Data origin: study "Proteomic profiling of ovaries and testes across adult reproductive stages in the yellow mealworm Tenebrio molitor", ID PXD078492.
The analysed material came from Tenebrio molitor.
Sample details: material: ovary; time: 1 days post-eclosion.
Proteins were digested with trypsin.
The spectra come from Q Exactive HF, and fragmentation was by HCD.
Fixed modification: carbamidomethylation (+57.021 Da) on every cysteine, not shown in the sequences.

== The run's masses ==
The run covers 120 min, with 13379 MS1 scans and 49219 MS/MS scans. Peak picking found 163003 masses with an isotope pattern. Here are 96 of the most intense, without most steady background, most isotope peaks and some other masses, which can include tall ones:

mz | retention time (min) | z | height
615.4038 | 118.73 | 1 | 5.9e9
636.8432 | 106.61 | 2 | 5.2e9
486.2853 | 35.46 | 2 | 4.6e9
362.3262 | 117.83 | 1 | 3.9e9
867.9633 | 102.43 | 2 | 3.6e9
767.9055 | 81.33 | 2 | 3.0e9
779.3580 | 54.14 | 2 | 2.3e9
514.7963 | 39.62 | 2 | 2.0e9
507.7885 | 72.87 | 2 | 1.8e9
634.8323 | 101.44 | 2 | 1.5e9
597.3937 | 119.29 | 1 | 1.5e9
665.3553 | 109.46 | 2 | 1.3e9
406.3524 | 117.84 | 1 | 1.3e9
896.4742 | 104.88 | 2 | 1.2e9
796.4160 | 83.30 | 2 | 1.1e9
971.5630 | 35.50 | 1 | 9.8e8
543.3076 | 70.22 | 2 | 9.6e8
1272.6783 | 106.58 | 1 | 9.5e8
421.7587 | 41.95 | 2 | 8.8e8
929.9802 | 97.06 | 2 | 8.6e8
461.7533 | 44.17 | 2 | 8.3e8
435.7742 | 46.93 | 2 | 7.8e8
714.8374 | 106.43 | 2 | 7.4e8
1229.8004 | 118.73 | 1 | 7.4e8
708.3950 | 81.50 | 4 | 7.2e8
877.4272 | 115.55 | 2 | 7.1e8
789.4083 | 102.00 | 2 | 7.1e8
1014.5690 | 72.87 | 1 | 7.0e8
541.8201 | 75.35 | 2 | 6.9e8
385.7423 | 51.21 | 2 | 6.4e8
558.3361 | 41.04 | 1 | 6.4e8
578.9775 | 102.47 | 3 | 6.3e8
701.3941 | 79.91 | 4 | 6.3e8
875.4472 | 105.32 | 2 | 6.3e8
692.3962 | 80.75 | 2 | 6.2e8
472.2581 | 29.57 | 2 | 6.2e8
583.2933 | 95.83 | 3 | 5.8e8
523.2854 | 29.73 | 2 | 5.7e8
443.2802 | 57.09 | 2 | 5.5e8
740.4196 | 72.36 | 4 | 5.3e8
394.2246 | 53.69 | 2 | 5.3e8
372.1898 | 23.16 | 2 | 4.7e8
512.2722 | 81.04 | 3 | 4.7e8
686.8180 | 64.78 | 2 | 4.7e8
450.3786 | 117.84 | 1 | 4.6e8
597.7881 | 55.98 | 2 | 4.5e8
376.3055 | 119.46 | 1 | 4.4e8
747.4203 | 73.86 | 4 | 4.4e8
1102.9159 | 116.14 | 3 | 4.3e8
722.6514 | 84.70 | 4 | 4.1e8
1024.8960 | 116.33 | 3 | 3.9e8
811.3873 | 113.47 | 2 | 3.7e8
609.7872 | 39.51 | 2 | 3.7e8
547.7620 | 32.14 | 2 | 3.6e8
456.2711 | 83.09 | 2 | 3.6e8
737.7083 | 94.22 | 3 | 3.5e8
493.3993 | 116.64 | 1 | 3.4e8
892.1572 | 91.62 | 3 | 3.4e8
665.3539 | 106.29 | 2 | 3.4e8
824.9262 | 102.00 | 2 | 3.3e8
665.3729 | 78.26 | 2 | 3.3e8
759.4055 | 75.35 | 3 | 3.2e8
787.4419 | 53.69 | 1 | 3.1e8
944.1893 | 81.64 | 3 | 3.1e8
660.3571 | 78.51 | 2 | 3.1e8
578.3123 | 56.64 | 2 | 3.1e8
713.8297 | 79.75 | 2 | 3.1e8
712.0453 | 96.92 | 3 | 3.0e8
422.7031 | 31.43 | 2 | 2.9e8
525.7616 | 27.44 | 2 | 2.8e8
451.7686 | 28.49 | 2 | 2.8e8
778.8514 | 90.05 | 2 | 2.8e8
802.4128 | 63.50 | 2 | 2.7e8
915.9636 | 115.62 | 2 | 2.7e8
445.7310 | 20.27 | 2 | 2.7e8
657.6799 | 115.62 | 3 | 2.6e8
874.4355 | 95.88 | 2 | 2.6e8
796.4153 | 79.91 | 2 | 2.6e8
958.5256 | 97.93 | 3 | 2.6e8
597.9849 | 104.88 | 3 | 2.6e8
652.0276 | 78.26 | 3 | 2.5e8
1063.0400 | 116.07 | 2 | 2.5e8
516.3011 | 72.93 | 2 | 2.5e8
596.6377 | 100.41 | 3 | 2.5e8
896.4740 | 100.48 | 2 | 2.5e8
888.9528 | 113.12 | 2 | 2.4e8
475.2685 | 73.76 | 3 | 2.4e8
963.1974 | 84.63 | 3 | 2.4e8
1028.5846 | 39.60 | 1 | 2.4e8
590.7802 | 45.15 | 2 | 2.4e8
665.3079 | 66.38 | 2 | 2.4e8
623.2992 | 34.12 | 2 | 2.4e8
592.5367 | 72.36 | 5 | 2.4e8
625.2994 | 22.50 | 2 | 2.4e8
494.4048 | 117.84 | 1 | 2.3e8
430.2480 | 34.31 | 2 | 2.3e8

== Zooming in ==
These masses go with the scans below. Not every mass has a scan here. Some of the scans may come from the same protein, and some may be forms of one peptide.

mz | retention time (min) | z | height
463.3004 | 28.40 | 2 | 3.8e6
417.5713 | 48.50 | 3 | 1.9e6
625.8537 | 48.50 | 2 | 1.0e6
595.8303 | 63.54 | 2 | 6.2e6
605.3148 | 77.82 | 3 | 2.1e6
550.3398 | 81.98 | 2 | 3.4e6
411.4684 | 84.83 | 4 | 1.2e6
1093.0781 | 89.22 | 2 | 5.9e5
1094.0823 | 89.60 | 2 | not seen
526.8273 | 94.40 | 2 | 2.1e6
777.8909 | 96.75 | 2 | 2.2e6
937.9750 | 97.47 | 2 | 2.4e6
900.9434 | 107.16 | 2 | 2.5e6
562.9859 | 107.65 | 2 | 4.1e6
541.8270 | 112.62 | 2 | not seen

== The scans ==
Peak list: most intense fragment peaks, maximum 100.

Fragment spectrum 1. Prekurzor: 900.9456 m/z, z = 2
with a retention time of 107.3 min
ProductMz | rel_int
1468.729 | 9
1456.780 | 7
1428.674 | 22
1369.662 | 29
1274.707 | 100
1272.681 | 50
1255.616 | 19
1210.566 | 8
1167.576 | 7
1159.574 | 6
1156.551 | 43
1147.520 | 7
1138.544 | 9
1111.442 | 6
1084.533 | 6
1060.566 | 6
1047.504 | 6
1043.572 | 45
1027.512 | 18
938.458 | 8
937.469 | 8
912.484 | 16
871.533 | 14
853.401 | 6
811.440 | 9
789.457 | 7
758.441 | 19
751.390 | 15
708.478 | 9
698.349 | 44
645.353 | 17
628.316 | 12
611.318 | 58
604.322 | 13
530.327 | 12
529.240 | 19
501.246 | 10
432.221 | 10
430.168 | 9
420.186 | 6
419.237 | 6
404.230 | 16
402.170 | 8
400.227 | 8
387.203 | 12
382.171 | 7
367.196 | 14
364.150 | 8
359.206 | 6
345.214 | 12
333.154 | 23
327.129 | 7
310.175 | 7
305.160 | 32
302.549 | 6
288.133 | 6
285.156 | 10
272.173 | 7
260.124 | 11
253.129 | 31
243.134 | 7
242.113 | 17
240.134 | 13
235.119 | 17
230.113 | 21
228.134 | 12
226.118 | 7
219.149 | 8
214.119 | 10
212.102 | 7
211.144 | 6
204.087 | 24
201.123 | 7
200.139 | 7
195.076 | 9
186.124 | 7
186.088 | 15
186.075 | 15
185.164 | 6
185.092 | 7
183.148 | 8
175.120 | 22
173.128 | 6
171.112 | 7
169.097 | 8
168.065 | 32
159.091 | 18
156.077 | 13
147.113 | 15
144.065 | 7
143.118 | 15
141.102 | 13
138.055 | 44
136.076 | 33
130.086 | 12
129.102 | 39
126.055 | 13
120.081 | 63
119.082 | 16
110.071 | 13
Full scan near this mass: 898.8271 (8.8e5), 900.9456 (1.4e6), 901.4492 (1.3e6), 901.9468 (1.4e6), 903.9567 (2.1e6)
Interpreted peaks:
- 120.08: immonium F
- 129.10: y1-H2O
- 130.09: y1-NH3
- 136.08: immonium Y
- 147.11: y1
- 186.09: b3
- 305.16: a4
- 310.18: y2
- 333.15: b4
- 367.20: y3
- 404.23: a5
- 432.22: b5
- 529.24: b6-NH3
- 611.32: y5
- 628.32: y11++
- 698.35: y6
- 811.44: y7
- 912.48: y8
- 1027.51: y9
- 1138.54: y10-H2O
- 1156.55: y10
- 1255.62: y11
- 1369.66: y12
- 1468.73: y13
Possible sequences:
1. GGAFVNVEDTISPFGYK (high, 99%)

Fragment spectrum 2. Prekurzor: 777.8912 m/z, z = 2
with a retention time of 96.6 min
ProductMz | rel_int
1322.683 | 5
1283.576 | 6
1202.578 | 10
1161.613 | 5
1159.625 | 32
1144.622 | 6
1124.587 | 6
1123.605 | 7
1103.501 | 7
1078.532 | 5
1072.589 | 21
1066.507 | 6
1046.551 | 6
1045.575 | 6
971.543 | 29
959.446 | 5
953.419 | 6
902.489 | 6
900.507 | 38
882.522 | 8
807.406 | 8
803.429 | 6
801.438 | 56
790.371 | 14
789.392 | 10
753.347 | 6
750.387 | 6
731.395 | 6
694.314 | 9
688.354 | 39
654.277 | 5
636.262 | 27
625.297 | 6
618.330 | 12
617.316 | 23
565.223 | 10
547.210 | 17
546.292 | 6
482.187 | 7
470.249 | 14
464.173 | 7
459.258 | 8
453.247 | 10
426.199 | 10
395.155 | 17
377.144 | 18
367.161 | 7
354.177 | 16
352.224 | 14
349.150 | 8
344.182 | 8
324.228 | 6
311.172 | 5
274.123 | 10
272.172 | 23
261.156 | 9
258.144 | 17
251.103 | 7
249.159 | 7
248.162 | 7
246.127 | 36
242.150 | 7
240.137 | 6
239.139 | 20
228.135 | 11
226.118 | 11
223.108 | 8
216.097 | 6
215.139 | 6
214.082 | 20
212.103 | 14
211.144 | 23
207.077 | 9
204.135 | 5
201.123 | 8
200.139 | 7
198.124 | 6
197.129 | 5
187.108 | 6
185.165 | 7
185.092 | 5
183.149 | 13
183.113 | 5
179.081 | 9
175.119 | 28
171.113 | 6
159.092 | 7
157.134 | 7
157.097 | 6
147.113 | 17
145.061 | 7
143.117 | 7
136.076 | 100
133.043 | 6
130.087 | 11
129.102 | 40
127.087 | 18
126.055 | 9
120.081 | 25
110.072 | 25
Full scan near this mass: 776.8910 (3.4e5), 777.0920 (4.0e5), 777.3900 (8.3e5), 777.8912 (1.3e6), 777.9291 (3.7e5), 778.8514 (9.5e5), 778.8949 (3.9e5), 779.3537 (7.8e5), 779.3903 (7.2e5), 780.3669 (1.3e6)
Interpreted peaks: none made
Possible sequences: unassigned

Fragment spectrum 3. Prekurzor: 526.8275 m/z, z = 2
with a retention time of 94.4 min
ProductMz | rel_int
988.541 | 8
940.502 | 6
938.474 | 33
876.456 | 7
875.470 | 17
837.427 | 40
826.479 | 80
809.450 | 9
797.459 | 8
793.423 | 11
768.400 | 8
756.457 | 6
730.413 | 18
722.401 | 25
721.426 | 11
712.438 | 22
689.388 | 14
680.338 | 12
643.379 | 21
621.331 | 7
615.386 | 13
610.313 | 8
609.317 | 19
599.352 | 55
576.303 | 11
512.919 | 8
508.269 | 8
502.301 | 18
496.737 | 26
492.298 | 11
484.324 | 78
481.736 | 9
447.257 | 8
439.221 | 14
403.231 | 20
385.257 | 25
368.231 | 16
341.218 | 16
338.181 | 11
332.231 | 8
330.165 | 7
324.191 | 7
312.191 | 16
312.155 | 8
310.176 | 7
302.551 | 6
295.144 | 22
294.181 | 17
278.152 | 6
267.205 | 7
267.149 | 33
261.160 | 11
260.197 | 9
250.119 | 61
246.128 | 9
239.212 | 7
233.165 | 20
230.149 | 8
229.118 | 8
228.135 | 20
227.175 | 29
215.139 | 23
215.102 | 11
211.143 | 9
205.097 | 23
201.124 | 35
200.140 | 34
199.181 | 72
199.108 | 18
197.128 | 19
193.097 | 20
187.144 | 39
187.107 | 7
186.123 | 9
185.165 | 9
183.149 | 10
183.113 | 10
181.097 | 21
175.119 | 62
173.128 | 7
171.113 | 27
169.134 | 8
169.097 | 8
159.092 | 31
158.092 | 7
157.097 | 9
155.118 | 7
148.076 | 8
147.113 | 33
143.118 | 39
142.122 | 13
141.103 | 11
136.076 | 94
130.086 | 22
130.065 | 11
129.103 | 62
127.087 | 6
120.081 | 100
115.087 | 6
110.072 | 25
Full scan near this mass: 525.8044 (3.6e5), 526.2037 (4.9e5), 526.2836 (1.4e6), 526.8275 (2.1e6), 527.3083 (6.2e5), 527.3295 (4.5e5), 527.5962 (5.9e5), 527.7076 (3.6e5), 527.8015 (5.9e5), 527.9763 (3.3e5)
Interpreted peaks:
- 158.09: y1-NH3
- 175.12: y1
- 199.18: a2
- 227.18: b2
- 312.16: internal DVP
- 324.19: b3-NH3
- 341.22: b3
- 368.23: y3-NH3
- 385.26: y3
- 484.32: y4
- 599.35: y5
- 712.44: y6
- 809.45: y7-NH3
- 826.48: y7
Possible sequences:
1. LLNIDVPIR (high, 99%)

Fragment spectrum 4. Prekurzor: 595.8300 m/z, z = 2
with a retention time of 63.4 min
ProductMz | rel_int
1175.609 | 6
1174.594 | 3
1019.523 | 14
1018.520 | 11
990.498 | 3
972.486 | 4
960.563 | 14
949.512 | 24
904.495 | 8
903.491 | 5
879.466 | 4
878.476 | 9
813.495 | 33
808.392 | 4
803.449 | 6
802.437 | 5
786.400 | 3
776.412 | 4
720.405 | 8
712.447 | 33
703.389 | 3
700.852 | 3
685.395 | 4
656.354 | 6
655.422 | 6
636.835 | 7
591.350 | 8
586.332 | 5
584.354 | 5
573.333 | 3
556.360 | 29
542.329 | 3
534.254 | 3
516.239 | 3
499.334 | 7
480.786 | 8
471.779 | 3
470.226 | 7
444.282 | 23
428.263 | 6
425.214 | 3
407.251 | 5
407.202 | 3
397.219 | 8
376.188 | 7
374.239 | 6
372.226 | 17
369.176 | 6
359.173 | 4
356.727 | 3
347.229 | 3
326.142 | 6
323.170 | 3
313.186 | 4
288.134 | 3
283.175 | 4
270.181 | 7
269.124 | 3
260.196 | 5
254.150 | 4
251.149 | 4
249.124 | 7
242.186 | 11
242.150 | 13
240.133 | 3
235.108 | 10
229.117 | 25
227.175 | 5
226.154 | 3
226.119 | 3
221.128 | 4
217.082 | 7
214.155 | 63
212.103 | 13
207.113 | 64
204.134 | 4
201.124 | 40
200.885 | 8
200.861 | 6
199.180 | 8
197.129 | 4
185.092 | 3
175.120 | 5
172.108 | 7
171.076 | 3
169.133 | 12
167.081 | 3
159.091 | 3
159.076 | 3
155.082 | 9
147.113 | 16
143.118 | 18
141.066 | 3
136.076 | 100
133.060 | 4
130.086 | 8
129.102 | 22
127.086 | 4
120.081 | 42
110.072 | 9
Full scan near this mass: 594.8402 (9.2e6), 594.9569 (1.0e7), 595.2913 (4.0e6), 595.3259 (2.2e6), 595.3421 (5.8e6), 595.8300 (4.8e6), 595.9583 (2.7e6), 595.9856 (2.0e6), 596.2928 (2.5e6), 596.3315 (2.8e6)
Interpreted peaks: none made
Possible sequences: unknown

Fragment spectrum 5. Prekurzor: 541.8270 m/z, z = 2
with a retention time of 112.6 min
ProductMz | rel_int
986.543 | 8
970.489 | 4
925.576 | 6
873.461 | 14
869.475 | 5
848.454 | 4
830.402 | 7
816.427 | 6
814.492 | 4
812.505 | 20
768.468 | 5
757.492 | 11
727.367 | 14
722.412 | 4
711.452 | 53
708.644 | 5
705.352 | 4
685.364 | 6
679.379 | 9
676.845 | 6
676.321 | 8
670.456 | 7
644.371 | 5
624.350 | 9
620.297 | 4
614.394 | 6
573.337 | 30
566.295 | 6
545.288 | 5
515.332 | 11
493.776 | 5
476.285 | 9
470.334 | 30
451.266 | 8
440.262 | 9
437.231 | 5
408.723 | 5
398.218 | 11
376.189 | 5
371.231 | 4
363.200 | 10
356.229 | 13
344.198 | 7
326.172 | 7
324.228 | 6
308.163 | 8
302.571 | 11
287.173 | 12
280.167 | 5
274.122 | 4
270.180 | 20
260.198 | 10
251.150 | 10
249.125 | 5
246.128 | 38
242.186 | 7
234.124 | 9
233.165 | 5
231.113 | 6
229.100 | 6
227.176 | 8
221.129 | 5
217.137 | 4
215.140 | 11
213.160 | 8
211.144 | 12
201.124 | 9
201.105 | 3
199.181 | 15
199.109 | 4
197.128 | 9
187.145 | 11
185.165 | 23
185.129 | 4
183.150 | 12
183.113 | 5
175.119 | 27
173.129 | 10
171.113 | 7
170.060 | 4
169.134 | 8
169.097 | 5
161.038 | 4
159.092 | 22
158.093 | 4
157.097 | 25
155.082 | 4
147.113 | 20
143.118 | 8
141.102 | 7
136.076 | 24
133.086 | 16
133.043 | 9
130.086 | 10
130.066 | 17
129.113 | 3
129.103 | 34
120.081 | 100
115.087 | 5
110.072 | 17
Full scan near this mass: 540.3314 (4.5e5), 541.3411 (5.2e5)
Interpreted peaks:
- 129.10: y1-H2O
- 130.09: y1-NH3
- 147.11: y1
- 242.19: y2-H2O
- 260.20: y2
- 308.16: b3-H2O
- 326.17: b3
- 470.33: y4
- 670.46: y6
- 757.49: y7
Possible sequences:
1. (-17.03)-QTLSSIPLLK (fairly high, 90%)

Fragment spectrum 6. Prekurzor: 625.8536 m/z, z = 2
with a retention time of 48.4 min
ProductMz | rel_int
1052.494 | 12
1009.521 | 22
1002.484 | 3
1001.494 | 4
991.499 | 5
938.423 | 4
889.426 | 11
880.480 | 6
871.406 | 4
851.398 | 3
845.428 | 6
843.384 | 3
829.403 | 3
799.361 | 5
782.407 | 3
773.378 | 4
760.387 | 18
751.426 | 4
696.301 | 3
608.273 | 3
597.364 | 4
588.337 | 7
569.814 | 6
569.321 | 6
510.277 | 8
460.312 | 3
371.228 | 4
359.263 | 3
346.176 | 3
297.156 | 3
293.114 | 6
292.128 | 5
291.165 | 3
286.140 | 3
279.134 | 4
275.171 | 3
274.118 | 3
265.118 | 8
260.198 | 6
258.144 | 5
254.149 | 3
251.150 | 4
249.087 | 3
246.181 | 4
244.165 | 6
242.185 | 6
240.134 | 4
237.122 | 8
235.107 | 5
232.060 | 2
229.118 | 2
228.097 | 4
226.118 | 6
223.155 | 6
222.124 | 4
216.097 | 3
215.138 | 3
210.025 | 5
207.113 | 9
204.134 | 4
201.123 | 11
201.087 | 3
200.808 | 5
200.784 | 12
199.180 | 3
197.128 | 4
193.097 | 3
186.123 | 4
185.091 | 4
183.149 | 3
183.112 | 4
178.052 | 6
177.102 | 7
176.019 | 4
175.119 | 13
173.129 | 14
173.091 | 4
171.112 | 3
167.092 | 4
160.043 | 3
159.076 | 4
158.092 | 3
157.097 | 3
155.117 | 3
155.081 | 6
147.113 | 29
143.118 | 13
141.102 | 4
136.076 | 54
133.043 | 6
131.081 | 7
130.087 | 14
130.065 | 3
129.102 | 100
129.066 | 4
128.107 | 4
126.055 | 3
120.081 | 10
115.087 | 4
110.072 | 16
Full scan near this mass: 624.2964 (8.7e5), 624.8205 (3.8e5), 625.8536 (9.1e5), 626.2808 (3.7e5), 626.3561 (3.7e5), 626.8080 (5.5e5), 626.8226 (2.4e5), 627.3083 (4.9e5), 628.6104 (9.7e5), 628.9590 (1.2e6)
Interpreted peaks:
- 129.10: y1-H2O
- 130.09: y1-NH3
- 136.08: immonium Y
- 147.11: y1
- 242.19: b2
- 260.20: y2
- 371.23: b3
- 460.31: y4
- 569.32: y9++
- 751.43: y6
- 773.38: b6-H2O
- 880.48: y7
- 991.50: b8
- 1009.52: y8
Possible sequences:
1. LKEEYQSLIK (high, 99%)
Probable co-eluting peptide: VTYEGDGGDLVK/2 at m/z 626.81, with b2 201.12, y2 246.18, y3 359.26, y6 588.34, y8 760.39, y9 889.43, y10 1052.49

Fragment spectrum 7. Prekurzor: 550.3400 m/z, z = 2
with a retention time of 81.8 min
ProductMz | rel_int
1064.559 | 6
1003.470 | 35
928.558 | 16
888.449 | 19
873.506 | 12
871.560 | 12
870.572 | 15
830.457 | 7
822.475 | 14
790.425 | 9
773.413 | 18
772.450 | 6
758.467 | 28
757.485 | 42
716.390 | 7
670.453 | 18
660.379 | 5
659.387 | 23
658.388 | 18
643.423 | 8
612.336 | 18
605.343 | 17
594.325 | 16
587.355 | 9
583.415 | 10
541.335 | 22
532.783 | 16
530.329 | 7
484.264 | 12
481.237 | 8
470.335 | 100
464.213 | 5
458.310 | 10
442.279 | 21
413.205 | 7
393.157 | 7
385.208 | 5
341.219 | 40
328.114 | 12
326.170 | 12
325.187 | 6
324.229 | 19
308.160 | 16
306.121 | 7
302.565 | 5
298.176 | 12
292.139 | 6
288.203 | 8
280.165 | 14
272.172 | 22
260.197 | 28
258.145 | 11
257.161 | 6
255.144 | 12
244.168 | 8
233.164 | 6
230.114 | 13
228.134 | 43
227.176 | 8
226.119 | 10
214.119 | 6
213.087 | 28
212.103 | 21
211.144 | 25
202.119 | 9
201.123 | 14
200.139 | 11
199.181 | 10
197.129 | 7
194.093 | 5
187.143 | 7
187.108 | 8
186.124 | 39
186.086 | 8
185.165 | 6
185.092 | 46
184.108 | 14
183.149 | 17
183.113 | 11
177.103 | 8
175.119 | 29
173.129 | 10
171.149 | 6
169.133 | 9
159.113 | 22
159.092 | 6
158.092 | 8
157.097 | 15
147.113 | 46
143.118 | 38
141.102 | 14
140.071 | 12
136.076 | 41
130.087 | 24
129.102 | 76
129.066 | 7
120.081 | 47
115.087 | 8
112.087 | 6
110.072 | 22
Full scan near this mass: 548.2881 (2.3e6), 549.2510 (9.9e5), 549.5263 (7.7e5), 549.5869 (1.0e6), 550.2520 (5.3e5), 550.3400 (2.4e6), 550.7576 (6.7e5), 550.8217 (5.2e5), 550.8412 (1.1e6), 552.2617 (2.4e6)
Compared with scan 5, this peptide measures about 17.03 Da heavier. Recurring here: that scan's y1, y2, y4, y6 and y7.
Interpreted peaks:
- 129.10: y1-H2O
- 130.09: y1-NH3
- 147.11: y1
- 202.12: a2
- 212.10: b2-H2O
- 213.09: b2-NH3
- 230.11: b2
- 260.20: y2
- 280.17: internal SIP-H2O
- 298.18: internal SIP
- 324.23: internal IPL
- 325.19: b3-H2O
- 326.17: b3-NH3
- 385.21: internal SSIP
- 413.21: b4-NH3
- 470.34: y4
- 541.34: prec-H2O++
- 583.42: y5
- 612.34: b6-H2O
- 670.45: y6
- 757.49: y7
- 822.48: b8-H2O
- 870.57: y8
Possible sequences:
1. QTLSSIPLLK (high, 99%)

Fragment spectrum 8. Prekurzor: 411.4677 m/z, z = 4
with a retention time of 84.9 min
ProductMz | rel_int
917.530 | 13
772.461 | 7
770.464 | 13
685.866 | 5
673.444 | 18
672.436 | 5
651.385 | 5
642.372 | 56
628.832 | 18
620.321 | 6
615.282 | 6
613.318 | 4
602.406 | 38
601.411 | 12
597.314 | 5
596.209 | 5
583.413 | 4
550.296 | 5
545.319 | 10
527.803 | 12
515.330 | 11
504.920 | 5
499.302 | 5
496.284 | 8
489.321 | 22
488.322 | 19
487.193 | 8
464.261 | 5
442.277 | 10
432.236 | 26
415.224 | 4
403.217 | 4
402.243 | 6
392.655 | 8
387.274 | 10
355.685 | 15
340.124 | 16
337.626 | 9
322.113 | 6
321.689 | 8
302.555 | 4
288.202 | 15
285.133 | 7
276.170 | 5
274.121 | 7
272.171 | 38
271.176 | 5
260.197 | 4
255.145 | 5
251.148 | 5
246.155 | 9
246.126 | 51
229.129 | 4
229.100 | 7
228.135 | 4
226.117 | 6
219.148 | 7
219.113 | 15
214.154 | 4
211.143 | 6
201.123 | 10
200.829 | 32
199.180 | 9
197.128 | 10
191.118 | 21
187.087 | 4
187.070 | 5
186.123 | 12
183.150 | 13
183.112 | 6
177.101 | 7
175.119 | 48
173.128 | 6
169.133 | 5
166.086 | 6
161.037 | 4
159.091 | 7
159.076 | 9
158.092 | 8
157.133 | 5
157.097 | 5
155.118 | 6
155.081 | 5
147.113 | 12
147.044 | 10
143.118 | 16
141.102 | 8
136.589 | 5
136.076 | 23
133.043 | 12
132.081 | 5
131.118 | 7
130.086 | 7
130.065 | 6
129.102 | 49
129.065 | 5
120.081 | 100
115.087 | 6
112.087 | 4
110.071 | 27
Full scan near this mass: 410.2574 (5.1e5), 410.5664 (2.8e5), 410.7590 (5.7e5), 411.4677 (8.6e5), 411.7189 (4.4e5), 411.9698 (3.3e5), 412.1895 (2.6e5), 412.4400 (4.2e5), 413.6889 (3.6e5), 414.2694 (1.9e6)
Interpreted peaks:
- 110.07: immonium H
- 112.09: immonium R-NH3
- 120.08: immonium F
- 133.04: immonium C(cam)
- 158.09: y1-NH3
- 159.09: immonium W
- 175.12: y1
- 229.13: y2-NH3
- 246.13: a2
- 246.16: y2
- 274.12: b2
- 321.69: y5++
- 322.11: internal SDH-H2O
- 340.12: internal SDH
- 432.24: y3
- 487.19: internal SDHF
- 527.80: y8++
- 545.32: y4
- 597.31: b10-H2O++
- 620.32: y10-NH3++
- 628.83: y10++
- 642.37: y5
- 770.46: y6
- 917.53: y7
Possible sequences:
1. ICLSDHFKPLWAR (high, 99%)

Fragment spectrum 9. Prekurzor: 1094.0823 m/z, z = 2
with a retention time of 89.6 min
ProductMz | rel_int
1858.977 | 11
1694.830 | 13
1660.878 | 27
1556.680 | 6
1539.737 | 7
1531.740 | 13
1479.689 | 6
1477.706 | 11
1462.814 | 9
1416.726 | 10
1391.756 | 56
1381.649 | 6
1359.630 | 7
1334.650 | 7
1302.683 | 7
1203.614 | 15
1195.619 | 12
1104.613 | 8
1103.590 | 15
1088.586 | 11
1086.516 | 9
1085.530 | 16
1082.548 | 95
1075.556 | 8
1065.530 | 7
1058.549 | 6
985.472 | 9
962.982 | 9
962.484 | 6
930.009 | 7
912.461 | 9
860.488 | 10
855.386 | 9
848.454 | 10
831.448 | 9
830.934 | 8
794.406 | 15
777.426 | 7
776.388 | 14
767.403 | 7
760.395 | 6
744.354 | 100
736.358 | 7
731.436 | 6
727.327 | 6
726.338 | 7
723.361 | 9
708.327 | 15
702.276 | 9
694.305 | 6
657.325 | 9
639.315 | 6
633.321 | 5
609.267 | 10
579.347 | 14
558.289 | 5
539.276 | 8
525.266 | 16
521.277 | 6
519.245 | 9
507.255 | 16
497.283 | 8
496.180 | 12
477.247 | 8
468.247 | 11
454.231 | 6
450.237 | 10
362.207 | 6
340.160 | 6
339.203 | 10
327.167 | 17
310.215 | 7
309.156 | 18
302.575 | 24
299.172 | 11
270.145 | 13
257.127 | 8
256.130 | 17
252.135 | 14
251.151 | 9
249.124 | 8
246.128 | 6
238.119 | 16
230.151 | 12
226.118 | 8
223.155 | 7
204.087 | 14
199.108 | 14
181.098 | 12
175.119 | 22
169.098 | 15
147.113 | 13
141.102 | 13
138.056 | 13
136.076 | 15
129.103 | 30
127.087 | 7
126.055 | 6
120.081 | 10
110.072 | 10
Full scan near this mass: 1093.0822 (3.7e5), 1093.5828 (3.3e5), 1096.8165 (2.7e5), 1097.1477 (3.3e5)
Interpreted peaks:
- 129.10: y1-H2O
- 141.10: a2
- 147.11: y1
- 169.10: b2
- 181.10: internal PT-H2O
- 199.11: internal PT
- 226.12: internal QP
- 238.12: b3-H2O
- 252.14: internal APT-H2O
- 256.13: b3
- 270.15: internal APT
- 299.17: a4
- 309.16: b4-H2O
- 310.22: internal PVI
- 327.17: b4
- 339.20: internal PLQ
- 340.16: internal PQN
- 454.23: internal PSAPT
- 468.25: internal PTPTA
- 507.26: b6-H2O
- 519.25: y4
- 525.27: b6
- 579.35: internal PTAPVI
- 723.36: b8
- 726.34: y6-H2O
- 727.33: y6-NH3
- 744.35: y6
- 776.39: b9-H2O
- 794.41: b9
- 830.93: y15++
- 855.39: y7-NH3
- 930.01: y17++
- 1065.53: y9-NH3
- 1082.55: y9
- 1103.59: b12
- 1195.62: y10
- 1391.76: y12
- 1462.81: y13
- 1660.88: y15
- 1858.98: y17
Possible sequences:
1. APSAPTPTAPVIPLQPQNEEK with an M+2 precursor (high, 99%)

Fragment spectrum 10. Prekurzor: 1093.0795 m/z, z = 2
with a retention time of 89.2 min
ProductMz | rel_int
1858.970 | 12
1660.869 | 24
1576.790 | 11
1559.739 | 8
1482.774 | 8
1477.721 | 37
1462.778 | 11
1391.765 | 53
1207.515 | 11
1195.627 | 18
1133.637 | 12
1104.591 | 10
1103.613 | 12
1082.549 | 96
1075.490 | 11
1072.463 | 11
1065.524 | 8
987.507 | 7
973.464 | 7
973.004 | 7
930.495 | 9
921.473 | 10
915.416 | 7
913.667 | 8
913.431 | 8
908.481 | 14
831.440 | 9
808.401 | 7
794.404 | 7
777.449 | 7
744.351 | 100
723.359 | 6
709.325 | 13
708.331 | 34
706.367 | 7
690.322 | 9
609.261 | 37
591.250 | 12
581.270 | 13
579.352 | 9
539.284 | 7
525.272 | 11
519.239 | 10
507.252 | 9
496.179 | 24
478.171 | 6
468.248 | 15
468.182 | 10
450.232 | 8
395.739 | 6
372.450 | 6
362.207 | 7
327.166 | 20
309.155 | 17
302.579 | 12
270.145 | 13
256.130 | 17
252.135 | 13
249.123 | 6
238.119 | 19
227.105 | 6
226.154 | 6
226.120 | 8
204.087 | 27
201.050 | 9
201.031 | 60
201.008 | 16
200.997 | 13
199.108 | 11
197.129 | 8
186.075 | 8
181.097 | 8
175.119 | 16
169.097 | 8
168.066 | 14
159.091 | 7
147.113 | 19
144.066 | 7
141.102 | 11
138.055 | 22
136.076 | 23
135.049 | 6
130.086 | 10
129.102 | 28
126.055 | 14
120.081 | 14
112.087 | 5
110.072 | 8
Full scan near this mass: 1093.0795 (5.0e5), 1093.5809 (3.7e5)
Interpreted peaks:
- 129.10: y1-H2O
- 130.09: y1-NH3
- 141.10: a2
- 147.11: y1
- 169.10: b2
- 238.12: b3-H2O
- 252.14: internal APT-H2O
- 256.13: b3
- 270.15: internal APT
- 309.16: b4-H2O
- 327.17: b4
- 468.25: internal PTPTA
- 507.25: b6-H2O
- 519.24: y4
- 525.27: b6
- 579.35: internal PTAPVI
- 723.36: b8
- 744.35: y6
- 794.40: b9
- 921.47: y17-NH3++
- 1065.52: y9-NH3
- 1082.55: y9
- 1103.61: b12
- 1195.63: y10
- 1391.77: y12
- 1462.78: y13
- 1660.87: y15
- 1858.97: y17
Possible sequences:
1. APSAPTPTAPVIPLQPQNEEK (high, 99%)

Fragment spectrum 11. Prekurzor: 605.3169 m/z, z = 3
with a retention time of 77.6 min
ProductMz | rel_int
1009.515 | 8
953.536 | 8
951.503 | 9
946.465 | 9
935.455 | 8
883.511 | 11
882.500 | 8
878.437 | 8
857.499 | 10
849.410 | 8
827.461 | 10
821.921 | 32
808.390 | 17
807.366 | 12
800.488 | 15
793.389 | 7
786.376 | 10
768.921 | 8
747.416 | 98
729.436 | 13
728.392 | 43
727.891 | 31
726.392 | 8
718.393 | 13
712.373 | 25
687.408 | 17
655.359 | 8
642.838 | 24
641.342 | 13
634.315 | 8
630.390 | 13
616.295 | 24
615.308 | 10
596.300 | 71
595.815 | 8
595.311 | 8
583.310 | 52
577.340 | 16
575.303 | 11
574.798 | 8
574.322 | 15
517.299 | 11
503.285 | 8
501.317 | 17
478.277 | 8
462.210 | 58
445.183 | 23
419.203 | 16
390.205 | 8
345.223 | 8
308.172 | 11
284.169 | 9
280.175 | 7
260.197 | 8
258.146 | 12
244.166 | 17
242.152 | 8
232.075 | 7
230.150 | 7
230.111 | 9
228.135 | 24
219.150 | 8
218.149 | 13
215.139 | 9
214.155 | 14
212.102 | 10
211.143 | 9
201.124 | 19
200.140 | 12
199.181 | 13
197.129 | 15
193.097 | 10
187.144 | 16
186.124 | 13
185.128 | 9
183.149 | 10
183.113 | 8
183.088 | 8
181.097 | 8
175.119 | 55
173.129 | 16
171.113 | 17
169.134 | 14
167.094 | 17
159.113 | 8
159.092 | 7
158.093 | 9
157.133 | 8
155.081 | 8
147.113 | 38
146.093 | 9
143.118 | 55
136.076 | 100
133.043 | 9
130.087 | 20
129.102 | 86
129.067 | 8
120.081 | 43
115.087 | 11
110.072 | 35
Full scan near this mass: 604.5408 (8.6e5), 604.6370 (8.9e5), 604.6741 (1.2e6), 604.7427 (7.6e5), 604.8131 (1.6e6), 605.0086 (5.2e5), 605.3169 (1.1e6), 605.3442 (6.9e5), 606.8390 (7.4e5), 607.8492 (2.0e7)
Interpreted peaks: none made
Possible sequences: none found

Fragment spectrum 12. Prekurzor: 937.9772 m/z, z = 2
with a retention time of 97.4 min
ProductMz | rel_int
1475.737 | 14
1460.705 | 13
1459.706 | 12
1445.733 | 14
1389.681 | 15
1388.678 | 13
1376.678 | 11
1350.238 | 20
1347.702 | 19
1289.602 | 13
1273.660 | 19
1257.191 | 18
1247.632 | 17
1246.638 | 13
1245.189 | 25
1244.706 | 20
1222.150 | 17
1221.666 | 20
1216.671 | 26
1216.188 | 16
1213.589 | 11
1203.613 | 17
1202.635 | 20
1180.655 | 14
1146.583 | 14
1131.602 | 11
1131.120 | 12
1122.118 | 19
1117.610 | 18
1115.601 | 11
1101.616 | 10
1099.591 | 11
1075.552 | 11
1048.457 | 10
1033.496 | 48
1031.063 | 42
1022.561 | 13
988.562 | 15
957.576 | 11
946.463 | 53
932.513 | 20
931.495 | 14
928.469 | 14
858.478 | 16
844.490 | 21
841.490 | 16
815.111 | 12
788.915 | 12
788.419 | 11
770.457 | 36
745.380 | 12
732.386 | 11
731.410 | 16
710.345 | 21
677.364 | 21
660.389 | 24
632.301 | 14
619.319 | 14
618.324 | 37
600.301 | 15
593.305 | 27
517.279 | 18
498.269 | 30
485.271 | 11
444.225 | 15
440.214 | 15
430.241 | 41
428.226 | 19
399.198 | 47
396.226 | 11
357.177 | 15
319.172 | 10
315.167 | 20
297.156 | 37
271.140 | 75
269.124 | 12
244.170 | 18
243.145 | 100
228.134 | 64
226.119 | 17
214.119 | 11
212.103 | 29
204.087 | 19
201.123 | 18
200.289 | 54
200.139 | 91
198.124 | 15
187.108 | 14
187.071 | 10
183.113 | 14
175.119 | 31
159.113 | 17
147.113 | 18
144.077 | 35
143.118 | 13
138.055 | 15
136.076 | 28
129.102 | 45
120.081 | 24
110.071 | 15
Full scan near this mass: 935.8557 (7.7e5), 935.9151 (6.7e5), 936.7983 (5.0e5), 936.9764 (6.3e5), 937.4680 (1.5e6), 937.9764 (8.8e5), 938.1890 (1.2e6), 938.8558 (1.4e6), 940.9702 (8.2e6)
Interpreted peaks:
- 120.08: immonium F
- 143.12: a2
- 175.12: y1
- 244.17: a3
- 319.17: y3
- 770.46: y7
- 841.49: y8
- 988.56: y9
- 1099.59: y10-H2O
- 1117.61: y10
- 1246.64: y11
- 1247.63: y11 13C
- 1347.70: y12
- 1475.74: y13
Possible sequences:
1. GLTQQTEEFAPLQIGSR (fairly high, 85%)

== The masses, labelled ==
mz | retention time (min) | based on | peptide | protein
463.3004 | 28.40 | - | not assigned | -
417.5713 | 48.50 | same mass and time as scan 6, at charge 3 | LKEEYQSLIK | Ubiquitin-fold modifier-conjugating enzyme 1 (A0A8J6GYG4)
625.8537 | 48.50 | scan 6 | LKEEYQSLIK | Ubiquitin-fold modifier-conjugating enzyme 1 (A0A8J6GYG4)
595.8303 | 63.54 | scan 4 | not assigned | -
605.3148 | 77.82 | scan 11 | not assigned | -
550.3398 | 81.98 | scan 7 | QTLSSIPLLK | Ubiquitin-fold modifier-conjugating enzyme 1 (A0A8J6GYG4)
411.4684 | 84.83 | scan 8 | ICLSDHFKPLWAR | Ubiquitin-fold modifier-conjugating enzyme 1 (A0A8J6GYG4)
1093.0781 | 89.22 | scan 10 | APSAPTPTAPVIPLQPQNEEK | Ubiquitin-fold modifier-conjugating enzyme 1 (A0A8J6GYG4)
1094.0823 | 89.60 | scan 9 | APSAPTPTAPVIPLQPQNEEK with an M+2 precursor | Ubiquitin-fold modifier-conjugating enzyme 1 (A0A8J6GYG4)
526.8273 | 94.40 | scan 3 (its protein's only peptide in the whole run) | LLNIDVPIR | Complex I-49kD (A0A8J6HMT8) (rests on one peptide)
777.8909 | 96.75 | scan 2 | not assigned | -
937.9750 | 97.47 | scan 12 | GLTQQTEEFAPLQIGSR | -
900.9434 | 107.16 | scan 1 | GGAFVNVEDTISPFGYK | Ubiquitin-conjugating enzyme E2 H (A0A8J6HUA9)
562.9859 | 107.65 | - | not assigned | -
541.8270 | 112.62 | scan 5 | (-17.03)-QTLSSIPLLK | Ubiquitin-fold modifier-conjugating enzyme 1 (A0A8J6GYG4)

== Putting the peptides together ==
- Scans 5, 6, 7, 8, 9 and 10: 4 peptides of Ubiquitin-fold modifier-conjugating enzyme 1 (GEV33_014357, A0A8J6GYG4). These scans cover residues 8-17, 32-41, 115-127 and 662-682 of its 820 residues.